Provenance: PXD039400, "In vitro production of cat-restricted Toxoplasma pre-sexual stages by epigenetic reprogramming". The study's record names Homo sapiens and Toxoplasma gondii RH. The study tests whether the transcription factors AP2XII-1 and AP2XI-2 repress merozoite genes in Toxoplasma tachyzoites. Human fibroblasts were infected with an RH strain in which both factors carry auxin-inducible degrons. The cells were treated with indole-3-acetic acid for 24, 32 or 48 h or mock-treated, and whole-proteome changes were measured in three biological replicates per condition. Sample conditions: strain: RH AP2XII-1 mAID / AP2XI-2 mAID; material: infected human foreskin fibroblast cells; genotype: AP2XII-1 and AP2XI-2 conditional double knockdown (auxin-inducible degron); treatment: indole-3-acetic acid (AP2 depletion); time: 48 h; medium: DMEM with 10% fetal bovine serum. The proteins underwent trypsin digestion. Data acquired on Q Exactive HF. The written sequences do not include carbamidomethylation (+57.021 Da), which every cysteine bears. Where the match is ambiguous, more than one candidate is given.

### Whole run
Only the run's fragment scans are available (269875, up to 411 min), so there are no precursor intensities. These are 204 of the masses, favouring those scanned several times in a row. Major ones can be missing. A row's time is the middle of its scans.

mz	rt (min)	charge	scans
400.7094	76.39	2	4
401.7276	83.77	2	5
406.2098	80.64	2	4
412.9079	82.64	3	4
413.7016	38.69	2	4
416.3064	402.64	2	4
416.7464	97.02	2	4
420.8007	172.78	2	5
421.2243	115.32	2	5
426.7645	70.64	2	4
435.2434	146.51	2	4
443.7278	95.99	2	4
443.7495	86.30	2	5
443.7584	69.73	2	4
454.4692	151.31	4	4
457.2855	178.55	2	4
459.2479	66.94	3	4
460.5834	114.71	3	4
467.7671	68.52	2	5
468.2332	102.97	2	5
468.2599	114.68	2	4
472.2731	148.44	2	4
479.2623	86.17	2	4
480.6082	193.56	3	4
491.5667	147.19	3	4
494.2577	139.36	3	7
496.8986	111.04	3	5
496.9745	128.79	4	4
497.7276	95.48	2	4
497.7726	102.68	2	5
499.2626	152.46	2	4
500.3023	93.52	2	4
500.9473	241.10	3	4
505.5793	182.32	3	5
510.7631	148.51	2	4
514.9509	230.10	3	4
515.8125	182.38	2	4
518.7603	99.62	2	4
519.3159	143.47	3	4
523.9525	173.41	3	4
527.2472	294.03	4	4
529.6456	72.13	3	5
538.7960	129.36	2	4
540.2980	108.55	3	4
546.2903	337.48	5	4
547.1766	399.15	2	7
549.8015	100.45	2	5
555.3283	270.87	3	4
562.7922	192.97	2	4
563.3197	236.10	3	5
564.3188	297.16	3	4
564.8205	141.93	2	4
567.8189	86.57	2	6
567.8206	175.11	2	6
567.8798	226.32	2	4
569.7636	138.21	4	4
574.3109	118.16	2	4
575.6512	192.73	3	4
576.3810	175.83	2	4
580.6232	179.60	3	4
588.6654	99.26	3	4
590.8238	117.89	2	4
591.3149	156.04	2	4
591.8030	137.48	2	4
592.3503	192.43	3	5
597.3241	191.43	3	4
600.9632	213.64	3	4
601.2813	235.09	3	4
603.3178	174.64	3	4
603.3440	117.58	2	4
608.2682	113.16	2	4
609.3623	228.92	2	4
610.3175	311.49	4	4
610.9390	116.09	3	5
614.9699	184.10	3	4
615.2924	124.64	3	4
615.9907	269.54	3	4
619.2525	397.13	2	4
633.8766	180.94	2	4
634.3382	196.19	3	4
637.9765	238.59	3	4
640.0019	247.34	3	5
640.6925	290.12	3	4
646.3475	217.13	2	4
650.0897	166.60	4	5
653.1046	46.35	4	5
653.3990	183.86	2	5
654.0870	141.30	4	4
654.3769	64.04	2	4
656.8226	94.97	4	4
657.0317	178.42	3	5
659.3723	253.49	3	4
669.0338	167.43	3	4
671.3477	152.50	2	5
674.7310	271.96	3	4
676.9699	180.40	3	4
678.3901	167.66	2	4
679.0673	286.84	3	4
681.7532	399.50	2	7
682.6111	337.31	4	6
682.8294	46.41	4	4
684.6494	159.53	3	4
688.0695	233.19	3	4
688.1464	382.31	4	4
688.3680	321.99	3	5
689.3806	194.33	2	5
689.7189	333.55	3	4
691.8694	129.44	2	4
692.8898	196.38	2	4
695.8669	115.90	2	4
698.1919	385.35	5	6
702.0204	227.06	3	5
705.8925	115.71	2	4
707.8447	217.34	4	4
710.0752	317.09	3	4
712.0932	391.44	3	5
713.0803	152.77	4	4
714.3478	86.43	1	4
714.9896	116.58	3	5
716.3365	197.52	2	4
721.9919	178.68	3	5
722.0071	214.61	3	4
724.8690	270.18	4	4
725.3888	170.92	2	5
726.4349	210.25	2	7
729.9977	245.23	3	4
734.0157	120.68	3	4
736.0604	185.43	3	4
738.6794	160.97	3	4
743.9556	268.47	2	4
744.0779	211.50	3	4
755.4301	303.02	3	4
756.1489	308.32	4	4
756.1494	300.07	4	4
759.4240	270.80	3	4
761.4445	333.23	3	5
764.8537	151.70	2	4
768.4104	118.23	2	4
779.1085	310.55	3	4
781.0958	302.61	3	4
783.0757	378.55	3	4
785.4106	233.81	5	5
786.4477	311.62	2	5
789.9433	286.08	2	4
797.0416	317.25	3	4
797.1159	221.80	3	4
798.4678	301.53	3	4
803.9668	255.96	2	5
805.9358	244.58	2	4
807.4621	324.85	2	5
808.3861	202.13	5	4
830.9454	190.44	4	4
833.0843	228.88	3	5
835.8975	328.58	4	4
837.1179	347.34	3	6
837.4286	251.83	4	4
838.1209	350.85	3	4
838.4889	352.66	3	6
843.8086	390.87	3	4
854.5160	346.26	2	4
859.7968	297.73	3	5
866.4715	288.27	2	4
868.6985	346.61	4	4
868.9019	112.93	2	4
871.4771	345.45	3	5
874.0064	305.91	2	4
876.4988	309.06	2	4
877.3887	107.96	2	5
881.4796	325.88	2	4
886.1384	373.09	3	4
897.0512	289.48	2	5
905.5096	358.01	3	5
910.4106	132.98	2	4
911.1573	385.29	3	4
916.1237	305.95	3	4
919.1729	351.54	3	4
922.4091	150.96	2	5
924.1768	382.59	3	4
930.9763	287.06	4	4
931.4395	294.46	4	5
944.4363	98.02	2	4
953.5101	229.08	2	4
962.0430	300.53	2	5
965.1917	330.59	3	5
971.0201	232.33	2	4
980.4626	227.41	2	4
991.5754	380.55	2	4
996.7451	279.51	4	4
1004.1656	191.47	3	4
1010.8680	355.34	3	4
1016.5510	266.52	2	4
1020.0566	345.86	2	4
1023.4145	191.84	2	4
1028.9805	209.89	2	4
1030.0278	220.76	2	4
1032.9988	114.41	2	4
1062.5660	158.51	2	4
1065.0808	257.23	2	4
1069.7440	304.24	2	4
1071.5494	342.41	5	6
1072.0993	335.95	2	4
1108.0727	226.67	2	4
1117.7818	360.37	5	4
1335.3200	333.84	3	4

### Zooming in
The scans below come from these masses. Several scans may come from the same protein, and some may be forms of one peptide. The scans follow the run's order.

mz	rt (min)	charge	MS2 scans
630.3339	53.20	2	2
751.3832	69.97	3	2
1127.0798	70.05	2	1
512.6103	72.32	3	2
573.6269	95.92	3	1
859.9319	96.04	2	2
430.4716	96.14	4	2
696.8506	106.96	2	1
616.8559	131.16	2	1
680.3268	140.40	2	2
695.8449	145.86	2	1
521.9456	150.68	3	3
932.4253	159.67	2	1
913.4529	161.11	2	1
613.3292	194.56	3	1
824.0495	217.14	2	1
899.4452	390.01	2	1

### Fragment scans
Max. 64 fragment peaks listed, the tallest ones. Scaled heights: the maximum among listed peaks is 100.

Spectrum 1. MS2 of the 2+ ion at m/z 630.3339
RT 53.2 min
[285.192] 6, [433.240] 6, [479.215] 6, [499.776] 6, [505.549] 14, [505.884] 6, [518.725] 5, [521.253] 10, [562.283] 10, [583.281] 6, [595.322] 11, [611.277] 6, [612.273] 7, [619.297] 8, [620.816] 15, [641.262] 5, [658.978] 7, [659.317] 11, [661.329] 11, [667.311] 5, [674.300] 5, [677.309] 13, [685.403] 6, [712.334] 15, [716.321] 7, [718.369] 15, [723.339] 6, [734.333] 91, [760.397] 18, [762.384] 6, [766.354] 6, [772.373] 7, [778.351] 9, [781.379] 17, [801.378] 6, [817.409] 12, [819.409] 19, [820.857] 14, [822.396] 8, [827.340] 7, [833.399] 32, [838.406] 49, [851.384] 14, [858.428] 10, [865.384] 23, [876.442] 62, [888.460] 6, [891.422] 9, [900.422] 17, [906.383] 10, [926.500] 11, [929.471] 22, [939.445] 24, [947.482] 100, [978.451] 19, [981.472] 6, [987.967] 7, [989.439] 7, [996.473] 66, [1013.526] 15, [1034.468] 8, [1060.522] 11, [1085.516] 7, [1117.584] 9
Peak annotations: 718.369: y7 | 819.409: y8 +T | 876.442: y9 +G | 947.482: y10 +A | 1117.584: y12 +GI | 858.428: y9-H2O | 929.471: y10-H2O
Top hit: AAGIAGTGLNASEK
How sure: 0.90
Protein: DUF6827 domain-containing protein (BN1205_108120, A0A0F7V4Z6, Toxoplasma gondii)
Probable co-eluting peptide: FNGTGGESIYGR [z=2] - 595.322: y5 | 781.379: y7 | 838.406: y8 | 996.473: y10

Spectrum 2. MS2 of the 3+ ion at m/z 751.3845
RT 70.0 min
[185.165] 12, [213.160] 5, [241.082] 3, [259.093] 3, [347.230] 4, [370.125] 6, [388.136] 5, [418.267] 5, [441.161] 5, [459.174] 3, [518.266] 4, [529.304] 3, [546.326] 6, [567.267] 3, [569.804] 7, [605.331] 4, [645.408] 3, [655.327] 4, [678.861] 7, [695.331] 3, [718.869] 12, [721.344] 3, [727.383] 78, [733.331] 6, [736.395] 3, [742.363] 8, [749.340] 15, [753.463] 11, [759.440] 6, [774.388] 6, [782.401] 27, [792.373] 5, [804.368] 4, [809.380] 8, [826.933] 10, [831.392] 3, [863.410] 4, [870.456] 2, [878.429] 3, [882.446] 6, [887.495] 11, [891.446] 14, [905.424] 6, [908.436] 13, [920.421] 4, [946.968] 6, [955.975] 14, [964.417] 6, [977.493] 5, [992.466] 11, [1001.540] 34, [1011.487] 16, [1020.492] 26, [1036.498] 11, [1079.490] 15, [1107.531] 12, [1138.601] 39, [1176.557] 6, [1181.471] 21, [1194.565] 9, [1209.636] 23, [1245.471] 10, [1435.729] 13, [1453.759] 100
Peak annotations: 347.230: y3 +SLK | 418.267: y4 +A | 546.326: y5 +Q | 759.440: y7 +NV | 887.495: y8 +Q | 1001.540: y9 +N | 1138.601: y10 +H | 569.804: y10++ | 1209.636: y11 +A | 678.861: y12++ +F | 1453.759: y13 +P | 727.383: y13++ | 826.933: y15++ +AQ | 891.446: y16++ +E | 955.975: y17++ +E | 1020.492: y18++ +E | 213.160: b2 +VI | 529.304: y5-NH3 | 718.869: y13-NH3++ | 782.401: y14-H2O++ | 882.446: y16-H2O++ | 946.968: y17-H2O++ | 1011.487: y18-H2O++ | 878.429: b8-H2O | 185.165: a2 | 241.082: internal EE-H2O | 259.093: internal EE | 370.125: internal EEE-H2O | 388.136: internal EEE | 459.174: internal EEEA | 567.267: internal PFAHN | 695.331: internal PFAHNQ
Top hit: VIEEEAQPFAHNQNVQASLK
How sure: 0.99
Protein: DUF6827 domain-containing protein (BN1205_108120, A0A0F7V4Z6, Toxoplasma gondii)

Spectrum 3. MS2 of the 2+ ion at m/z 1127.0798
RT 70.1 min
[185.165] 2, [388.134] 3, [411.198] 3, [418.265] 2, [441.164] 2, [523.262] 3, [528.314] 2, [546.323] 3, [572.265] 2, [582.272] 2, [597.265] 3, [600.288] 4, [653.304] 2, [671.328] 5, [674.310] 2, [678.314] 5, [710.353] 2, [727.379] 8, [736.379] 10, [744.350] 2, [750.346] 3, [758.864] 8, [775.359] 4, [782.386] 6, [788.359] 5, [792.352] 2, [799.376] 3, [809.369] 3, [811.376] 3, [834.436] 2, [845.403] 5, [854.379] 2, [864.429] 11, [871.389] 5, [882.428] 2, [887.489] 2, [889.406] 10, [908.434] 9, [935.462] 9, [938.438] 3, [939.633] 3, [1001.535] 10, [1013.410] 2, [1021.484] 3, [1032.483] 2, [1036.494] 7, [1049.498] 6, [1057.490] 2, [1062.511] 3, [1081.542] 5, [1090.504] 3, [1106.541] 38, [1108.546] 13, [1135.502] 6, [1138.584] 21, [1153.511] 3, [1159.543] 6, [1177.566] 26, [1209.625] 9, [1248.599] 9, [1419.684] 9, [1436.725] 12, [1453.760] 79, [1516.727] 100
Peak annotations: 418.265: y4 | 546.323: y5 +Q | 887.489: y8 +QNV | 1001.535: y9 +N | 1138.584: y10 +H | 1209.625: y11 +A | 1453.760: y13 +PF | 727.379: y13++ | 600.288: b5 | 671.328: b6 +A | 799.376: b7 +Q | 528.314: y5-H2O | 1436.725: y13-NH3 | 882.428: y16-H2O++ | 582.272: b5-H2O | 653.304: b6-H2O | 674.310: b12-H2O++ | 845.403: b15-NH3++ | 185.165: a2 | 388.134: internal EEE
Top hit: VIEEEAQPFAHNQNVQASLK selected as M+1
How sure: 0.90
Protein: DUF6827 domain-containing protein (BN1205_108120, A0A0F7V4Z6, Toxoplasma gondii)

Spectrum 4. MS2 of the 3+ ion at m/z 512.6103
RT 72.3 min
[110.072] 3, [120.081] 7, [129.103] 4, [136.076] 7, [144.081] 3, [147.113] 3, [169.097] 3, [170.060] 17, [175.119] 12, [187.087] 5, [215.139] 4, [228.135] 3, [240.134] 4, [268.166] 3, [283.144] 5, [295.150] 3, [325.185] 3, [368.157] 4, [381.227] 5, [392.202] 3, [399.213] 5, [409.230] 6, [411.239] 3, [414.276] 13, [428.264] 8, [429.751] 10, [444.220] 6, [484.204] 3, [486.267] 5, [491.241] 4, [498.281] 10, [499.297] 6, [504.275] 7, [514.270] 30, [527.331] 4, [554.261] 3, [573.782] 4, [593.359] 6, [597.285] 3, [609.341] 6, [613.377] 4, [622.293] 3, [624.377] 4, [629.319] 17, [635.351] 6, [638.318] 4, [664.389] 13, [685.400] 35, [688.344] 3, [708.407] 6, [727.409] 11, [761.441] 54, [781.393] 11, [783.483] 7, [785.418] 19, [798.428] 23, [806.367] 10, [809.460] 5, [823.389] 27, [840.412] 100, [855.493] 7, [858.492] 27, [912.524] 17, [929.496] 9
Peak annotations: 175.119: y1 +R | 409.230: y3 +PH | 593.359: y5 +AL | 664.389: y6 +A | 761.441: y7 +P | 381.227: y7++ | 858.492: y8 +P | 429.751: y8++ | 368.157: b3 +FYG | 295.150: y2-NH3 | 392.202: y3-NH3 | 283.144: a2 | 240.134: internal APA | 110.072: Imm-H | 120.081: Imm-F | 136.076: Imm-Y
Top hit: FYGAPAAPPAALPHR
How sure: 0.99
Protein: PRP38 family protein (TGVEG_285230, B9PT26, Toxoplasma gondii)

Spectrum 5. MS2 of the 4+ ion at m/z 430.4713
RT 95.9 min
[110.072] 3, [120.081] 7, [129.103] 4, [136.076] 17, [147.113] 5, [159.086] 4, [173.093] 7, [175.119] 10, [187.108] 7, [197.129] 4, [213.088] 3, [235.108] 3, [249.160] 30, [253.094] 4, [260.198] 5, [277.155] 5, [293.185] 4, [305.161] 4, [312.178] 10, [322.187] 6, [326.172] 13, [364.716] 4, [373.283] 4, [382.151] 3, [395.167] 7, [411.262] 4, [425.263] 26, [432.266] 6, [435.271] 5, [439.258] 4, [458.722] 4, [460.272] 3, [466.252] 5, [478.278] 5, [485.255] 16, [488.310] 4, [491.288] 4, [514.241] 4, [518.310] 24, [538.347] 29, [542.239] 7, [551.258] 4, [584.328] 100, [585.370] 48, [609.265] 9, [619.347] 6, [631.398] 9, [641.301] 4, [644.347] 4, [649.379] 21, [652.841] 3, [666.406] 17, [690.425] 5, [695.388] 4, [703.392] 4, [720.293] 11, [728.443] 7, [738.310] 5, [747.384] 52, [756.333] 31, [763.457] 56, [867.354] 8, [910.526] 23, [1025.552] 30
Peak annotations: 175.119: y1 +R | 312.178: y2 +H | 425.263: y3 +L | 538.347: y4 +L | 666.406: y5 +Q | 763.457: y6 +P | 910.526: y7 +F | 1025.552: y8 +D | 652.841: y11++ +AAH | 649.379: y5-NH3 | 173.093: a2 | 395.167: internal AAHD | 110.072: Imm-H | 120.081: Imm-F
Top hit: AEDVAAHDFPQLLHR
How sure: 0.99
Protein: DUF6827 domain-containing protein (BN1205_108120, A0A0F7V4Z6, Toxoplasma gondii)

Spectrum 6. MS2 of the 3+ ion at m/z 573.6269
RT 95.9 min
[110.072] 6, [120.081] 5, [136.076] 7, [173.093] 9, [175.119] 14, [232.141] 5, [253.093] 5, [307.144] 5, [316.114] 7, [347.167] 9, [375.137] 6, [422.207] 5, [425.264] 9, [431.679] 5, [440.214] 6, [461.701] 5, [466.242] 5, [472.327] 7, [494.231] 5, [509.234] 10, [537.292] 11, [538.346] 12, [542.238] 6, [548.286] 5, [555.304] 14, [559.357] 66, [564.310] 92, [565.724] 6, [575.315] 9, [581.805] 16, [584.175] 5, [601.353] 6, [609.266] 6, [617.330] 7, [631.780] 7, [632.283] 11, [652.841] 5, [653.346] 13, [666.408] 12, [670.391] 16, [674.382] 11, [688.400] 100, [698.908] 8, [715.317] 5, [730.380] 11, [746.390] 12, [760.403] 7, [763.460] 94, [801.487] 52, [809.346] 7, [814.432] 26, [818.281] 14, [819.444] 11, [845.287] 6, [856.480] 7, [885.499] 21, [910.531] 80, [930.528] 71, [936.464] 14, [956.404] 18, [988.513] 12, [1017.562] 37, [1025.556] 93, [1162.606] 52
Same neutral mass as scan 5, at another charge and at about the same time. The peaks in common include that scan's y1, y3, y4, y5, y6, y7, y8 and y11++.
Peak annotations: 175.119: y1 +R | 425.264: y3 +LH | 538.346: y4 +L | 666.408: y5 +Q | 763.460: y6 +P | 910.531: y7 +F | 1025.556: y8 +D | 1162.606: y9 +H | 581.805: y9++ | 617.330: y10++ +A | 652.841: y11++ +A | 316.114: b3 +AED | 809.346: b8 | 956.404: b9 +F | 173.093: a2 | 110.072: Imm-H | 120.081: Imm-F
Top hit: AEDVAAHDFPQLLHR
How sure: 0.99
Protein: DUF6827 domain-containing protein (BN1205_108120, A0A0F7V4Z6, Toxoplasma gondii)
Probable co-eluting peptide: QSELESALLR [z=2] - 472.327: y4 | 559.357: y5 | 688.400: y6 | 801.487: y7 | 930.528: y8 | 1017.562: y9

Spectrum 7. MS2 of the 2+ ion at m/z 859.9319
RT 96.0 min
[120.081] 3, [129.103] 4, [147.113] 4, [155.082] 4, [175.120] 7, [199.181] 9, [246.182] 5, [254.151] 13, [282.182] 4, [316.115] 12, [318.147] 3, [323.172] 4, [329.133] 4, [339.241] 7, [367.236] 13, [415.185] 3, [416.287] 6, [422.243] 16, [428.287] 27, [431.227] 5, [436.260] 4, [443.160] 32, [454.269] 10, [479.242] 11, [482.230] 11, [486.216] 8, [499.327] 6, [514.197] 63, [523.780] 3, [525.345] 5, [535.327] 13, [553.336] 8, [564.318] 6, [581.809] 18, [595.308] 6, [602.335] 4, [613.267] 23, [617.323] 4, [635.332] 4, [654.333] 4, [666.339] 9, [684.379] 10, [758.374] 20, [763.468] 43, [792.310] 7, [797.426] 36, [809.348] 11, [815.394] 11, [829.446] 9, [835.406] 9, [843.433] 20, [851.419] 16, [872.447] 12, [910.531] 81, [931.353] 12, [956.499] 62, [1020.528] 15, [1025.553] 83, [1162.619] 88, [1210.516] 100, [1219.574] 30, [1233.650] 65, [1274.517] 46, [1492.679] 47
Same neutral mass as scan 5, at another charge and at about the same time. The peaks in common include scan 5's y1, y6, y7 and y8.
Peak annotations: 175.120: y1 +R | 763.468: y6 | 910.531: y7 +F | 1025.553: y8 +D | 1162.619: y9 +H | 581.809: y9++ | 1233.650: y10 +A | 617.323: y10++ | 316.115: b3 +AED | 415.185: b4 +V | 486.216: b5 +A | 809.348: b8 +AHD | 851.419: p-NH3++ | 120.081: Imm-F
Top hit: AEDVAAHDFPQLLHR
How sure: 0.90
Protein: DUF6827 domain-containing protein (BN1205_108120, A0A0F7V4Z6, Toxoplasma gondii)

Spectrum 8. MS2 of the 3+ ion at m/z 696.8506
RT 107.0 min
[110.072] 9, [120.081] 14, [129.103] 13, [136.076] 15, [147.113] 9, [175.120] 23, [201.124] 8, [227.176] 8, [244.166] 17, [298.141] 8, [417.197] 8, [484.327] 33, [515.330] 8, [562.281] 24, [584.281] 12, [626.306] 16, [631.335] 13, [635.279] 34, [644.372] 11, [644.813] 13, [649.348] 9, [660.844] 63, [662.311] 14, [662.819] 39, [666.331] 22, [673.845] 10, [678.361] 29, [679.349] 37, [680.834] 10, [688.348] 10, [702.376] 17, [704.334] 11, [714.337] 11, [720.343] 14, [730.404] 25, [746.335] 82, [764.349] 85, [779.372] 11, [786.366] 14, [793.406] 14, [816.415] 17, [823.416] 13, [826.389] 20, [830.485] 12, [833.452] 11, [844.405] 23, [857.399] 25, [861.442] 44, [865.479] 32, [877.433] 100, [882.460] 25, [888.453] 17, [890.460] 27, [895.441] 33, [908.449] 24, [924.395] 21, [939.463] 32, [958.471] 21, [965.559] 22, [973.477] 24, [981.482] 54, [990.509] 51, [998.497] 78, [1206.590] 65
Peak annotations: none
Top hit: unidentified

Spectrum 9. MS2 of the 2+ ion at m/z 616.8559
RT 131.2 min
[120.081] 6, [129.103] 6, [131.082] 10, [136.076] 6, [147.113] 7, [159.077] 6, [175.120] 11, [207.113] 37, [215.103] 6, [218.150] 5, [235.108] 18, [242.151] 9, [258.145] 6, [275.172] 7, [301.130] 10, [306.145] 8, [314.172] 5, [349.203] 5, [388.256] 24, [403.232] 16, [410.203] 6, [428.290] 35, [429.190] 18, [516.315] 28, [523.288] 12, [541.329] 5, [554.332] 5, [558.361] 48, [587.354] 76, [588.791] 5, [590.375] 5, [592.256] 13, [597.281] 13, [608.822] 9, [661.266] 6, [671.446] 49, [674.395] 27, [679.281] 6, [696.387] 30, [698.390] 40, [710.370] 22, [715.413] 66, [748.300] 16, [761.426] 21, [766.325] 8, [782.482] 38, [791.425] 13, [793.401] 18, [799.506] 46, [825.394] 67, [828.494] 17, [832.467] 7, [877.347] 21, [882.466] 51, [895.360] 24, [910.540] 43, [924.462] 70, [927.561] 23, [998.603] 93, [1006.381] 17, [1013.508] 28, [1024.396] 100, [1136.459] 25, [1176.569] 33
Peak annotations: 147.113: y1 +K | 275.172: y2 +Q | 388.256: y3 +L | 558.361: y5 +GI | 671.446: y6 +L | 799.506: y7 +Q | 927.561: y8 +Q | 998.603: y9 +A | 235.108: b2 +SF | 306.145: b3 +A | 129.103: y1-H2O | 258.145: y2-NH3 | 782.482: y7-NH3 | 910.540: y8-NH3 | 207.113: a2 | 120.081: Imm-F
Top hit: SFAQQLGILQK
How sure: 0.99
Protein: PRP38 family protein (TGVEG_285230, B9PT26, Toxoplasma gondii)
Probable co-eluting peptide: SAENSGEYMWHMPLAK [z=3] - 159.077: b2 | 218.150: y2 | 428.290: y4 | 696.387: y6 | 882.466: y7 | 1013.508: y8 | 1176.569: y9

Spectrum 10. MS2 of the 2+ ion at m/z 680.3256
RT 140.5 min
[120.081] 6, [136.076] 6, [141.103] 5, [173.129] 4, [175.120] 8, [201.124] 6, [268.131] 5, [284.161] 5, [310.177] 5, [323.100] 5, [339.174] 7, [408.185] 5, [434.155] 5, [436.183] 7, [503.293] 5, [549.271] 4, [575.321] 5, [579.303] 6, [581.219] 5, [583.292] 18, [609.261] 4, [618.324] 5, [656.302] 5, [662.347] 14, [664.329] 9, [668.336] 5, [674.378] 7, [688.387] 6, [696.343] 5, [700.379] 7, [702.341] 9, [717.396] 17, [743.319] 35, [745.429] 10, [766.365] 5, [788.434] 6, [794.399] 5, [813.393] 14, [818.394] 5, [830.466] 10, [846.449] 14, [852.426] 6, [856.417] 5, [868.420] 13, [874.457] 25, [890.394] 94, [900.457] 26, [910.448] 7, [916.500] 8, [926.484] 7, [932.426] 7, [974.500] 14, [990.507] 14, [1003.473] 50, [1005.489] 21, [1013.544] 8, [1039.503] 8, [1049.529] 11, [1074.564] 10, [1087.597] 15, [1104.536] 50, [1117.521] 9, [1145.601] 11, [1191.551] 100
Peak annotations: 310.177: y2 +YK | 583.292: y4 +CL | 743.319: y5 +C | 890.394: y6 +F | 1003.473: y7 +L | 1104.536: y8 +T | 1191.551: y9 +S | 141.103: a2 | 434.155: internal CCL | 581.219: internal LFCC | 120.081: Imm-F | 136.076: Imm-Y
Top hit: APSTLFCCLYK
How sure: 0.99
Protein: PRP38 family protein (TGVEG_285230, B9PT26, Toxoplasma gondii)

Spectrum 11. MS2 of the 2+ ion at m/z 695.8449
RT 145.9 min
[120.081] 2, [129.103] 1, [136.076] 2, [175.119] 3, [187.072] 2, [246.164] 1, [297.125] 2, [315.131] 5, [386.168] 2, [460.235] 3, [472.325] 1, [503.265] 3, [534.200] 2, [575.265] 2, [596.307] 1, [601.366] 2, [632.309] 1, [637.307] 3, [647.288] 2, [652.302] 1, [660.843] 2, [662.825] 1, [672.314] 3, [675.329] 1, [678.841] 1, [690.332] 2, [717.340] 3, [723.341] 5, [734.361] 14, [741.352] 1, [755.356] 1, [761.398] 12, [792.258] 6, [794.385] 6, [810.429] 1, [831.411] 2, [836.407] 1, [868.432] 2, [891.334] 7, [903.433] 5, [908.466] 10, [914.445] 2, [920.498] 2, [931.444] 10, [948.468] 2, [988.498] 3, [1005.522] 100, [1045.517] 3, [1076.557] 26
Peak annotations: 175.119: y1 +R | 472.325: y4 +ILA | 601.366: y5 +E | 761.398: y6 +C | 908.466: y7 +F | 1005.522: y8 +P | 503.265: y8++ | 1076.557: y9 +A | 187.072: b2 +DA | 315.131: b3 +Q | 386.168: b4 +A | 988.498: y8-NH3 | 534.200: internal PFCE | 647.288: internal PFCEI | 120.081: Imm-F
Top hit: DAQAPFCEILAR
How sure: 0.99
Protein: Hydrolase, TatD family protein (TGVEG_253070, V4Z8E9, Toxoplasma gondii)

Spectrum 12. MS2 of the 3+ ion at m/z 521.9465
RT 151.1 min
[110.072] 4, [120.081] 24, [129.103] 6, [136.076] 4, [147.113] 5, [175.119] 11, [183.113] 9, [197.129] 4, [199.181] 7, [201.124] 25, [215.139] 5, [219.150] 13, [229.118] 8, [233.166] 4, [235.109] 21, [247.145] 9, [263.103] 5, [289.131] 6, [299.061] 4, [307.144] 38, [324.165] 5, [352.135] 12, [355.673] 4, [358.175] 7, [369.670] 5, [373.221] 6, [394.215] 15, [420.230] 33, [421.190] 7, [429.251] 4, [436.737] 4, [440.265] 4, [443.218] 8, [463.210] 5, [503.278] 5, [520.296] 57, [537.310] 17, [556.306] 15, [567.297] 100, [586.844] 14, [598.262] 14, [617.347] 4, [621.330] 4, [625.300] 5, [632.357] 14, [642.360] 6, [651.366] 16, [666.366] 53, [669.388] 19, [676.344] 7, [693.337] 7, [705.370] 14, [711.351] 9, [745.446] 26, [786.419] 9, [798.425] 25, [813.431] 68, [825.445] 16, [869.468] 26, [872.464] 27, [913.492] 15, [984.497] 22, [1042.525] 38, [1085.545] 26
Peak annotations: none
Top hit: unassigned

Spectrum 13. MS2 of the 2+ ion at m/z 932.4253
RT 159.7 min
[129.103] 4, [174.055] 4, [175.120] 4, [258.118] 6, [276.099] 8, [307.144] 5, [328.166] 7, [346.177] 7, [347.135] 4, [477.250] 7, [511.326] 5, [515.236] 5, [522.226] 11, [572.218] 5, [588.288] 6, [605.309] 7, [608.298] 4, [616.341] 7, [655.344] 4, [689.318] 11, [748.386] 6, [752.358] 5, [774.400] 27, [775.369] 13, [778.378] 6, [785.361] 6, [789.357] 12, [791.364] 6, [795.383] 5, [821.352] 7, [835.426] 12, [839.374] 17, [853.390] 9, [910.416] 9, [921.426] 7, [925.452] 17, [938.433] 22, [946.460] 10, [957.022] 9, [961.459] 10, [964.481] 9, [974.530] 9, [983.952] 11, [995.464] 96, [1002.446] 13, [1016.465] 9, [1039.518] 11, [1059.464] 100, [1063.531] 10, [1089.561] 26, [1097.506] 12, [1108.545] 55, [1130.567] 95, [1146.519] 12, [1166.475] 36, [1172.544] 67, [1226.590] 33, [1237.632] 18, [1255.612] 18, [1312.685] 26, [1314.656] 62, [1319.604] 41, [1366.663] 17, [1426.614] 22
Peak annotations: 522.226: y4 | 748.386: y6 +LI | 835.426: y7 +S | 964.481: y8 +E | 1063.531: y9 +V | 1226.590: y10 +Y | 129.103: y1-H2O | 946.460: y8-H2O
Top hit: TTTM[Oxidation]GEYVESLIMEDK selected as M+1
How sure: 0.75
Protein: PRP38 family protein (TGVEG_285230, B9PT26, Toxoplasma gondii), if the peptide is right

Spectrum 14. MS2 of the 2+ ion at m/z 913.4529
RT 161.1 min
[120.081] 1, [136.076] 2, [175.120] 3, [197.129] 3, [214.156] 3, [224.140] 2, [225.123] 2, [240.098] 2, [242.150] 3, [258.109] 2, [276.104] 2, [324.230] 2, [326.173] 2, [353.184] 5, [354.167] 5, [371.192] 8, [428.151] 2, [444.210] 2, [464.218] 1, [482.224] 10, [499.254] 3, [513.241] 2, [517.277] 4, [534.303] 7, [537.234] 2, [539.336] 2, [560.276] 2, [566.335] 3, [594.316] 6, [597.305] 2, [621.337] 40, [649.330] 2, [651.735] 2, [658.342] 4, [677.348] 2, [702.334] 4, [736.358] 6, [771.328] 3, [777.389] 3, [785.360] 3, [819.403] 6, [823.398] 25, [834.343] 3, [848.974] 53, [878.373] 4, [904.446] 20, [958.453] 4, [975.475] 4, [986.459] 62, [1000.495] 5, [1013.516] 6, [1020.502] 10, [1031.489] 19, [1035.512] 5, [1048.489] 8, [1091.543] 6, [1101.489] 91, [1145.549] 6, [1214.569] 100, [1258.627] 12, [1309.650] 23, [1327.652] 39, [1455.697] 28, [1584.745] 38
Peak annotations: 175.120: y1 +R | 534.303: y4 +PYV | 621.337: y5 +S | 736.358: y6 +D | 823.398: y7 +S | 986.459: y8 +Y | 1101.489: y9 +D | 1214.569: y10 +L | 1327.652: y11 +L | 1455.697: y12 +Q | 1584.745: y13 +E | 242.150: b2 +QL | 371.192: b3 +E | 499.254: b4 +Q | 517.277: y4-NH3 | 1309.650: y11-H2O | 224.140: b2-H2O | 225.123: b2-NH3 | 353.184: b3-H2O | 354.167: b3-NH3 | 482.224: b4-NH3 | 594.316: b5-H2O | 214.156: a2 | 904.446: p-H2O++ | 240.098: internal EQ-H2O | 258.109: internal EQ | 136.076: Imm-Y
Top hit: QLEQLLDYSDSPYVR
How sure: 0.99
Protein: PRP38 family protein (TGVEG_285230, B9PT26, Toxoplasma gondii)

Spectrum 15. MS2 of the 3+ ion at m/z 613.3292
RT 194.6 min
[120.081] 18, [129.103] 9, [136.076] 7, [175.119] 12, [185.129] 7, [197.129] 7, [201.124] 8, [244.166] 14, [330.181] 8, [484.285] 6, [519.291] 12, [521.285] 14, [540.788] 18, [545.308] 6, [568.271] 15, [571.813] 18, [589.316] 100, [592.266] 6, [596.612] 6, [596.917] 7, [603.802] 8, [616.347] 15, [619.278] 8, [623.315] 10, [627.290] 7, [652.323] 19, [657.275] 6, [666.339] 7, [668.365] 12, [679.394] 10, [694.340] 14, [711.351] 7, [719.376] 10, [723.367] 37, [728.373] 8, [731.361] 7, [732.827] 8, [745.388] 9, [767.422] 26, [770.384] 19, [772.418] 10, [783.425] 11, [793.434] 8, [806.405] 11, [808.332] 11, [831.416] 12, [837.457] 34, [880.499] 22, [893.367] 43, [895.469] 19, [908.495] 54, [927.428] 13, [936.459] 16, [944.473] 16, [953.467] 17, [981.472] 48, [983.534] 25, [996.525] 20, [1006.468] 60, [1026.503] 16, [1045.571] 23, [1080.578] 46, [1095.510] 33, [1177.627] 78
Peak annotations: 484.285: y4 | 783.425: y7 +AVE | 983.534: y9 +AE | 1080.578: y10 +P | 540.788: y10++ | 1177.627: y11 +P | 589.316: y11++ | 185.129: b2 +AL | 129.103: y1-H2O | 895.469: y8-NH3 | 837.457: b8-H2O | 908.495: b9-H2O | 120.081: Imm-F
Top hit: ALLSFEPPAEAVEHLSK
How sure: 0.90
Protein: Hydrolase, TatD family protein (TGVEG_253070, V4Z8E9, Toxoplasma gondii)

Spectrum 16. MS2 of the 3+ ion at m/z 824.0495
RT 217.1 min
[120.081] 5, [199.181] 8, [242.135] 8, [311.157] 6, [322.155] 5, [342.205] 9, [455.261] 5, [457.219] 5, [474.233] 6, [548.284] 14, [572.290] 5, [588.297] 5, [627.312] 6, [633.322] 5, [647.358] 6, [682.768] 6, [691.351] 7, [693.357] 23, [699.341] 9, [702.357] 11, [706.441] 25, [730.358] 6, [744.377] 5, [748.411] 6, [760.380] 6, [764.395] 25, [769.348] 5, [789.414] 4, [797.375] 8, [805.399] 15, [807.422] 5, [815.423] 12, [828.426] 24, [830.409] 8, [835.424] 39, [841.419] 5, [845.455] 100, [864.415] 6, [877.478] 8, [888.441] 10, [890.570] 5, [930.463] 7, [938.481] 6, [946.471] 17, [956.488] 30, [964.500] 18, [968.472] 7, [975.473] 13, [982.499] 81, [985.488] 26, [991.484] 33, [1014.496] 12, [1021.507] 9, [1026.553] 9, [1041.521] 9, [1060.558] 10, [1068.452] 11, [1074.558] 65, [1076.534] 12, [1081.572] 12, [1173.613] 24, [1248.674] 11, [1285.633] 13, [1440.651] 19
Peak annotations: 693.357: y6 | 764.395: y7 +A | 835.424: y8 +A | 982.499: y9 +F | 1081.572: y10 +V | 1440.651: y13 +DDE | 964.500: y9-H2O | 322.155: a2 | 120.081: Imm-F
Top hit: WYEQYFLDDEVFAASSDTKR
How sure: 0.90
Protein: PRP38 family protein (TGVEG_285230, B9PT26, Toxoplasma gondii)

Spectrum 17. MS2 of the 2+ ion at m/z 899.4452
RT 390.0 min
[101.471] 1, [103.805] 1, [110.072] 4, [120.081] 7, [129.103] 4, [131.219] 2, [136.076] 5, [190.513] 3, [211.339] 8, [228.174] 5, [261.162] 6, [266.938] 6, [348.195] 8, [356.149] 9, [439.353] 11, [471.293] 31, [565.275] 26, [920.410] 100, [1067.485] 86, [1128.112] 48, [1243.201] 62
Peak annotations: none
Top hit: not identified

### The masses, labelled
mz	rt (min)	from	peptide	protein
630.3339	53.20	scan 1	AAGIAGTGLNASEK	DUF6827 domain-containing protein (A0A0F7V4Z6)
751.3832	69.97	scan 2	VIEEEAQPFAHNQNVQASLK	DUF6827 domain-containing protein (A0A0F7V4Z6)
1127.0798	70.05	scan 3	VIEEEAQPFAHNQNVQASLK selected as M+1	DUF6827 domain-containing protein (A0A0F7V4Z6)
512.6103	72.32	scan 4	FYGAPAAPPAALPHR	PRP38 family protein (B9PT26)
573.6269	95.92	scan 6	AEDVAAHDFPQLLHR	DUF6827 domain-containing protein (A0A0F7V4Z6)
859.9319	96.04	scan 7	AEDVAAHDFPQLLHR	DUF6827 domain-containing protein (A0A0F7V4Z6)
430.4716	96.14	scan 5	AEDVAAHDFPQLLHR	DUF6827 domain-containing protein (A0A0F7V4Z6)
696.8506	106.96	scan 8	unassigned	-
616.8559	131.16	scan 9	SFAQQLGILQK	PRP38 family protein (B9PT26)
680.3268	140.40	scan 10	APSTLFCCLYK	PRP38 family protein (B9PT26)
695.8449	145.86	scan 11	DAQAPFCEILAR	Hydrolase, TatD family protein (V4Z8E9)
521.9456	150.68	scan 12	unassigned	-
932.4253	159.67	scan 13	TTTM[Oxidation]GEYVESLIMEDK selected as M+1 (uncertain)	PRP38 family protein (B9PT26), if the peptide is right
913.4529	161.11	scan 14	QLEQLLDYSDSPYVR	PRP38 family protein (B9PT26)
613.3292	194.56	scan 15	ALLSFEPPAEAVEHLSK	Hydrolase, TatD family protein (V4Z8E9)
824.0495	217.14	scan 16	WYEQYFLDDEVFAASSDTKR	PRP38 family protein (B9PT26)
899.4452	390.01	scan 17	unassigned	-

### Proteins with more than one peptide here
- Scans 1, 2, 3, 5, 6 and 7: 3 peptides of DUF6827 domain-containing protein (BN1205_108120, A0A0F7V4Z6, Toxoplasma gondii). These scans cover residues 112-126, 169-188 and 217-230 of its 286 residues.
- Scans 4, 9, 10, 14 and 16: 5 peptides of PRP38 family protein (TGVEG_285230, B9PT26, Toxoplasma gondii). These scans cover residues 42-56, 114-124, 198-208, 218-232 and 251-270 of its 614 residues. Scan 13 may belong here too.
- Scans 11 and 15: 2 peptides of Hydrolase, TatD family protein (TGVEG_253070, V4Z8E9, Toxoplasma gondii). These scans cover residues 321-337 and 394-405 of its 557 residues.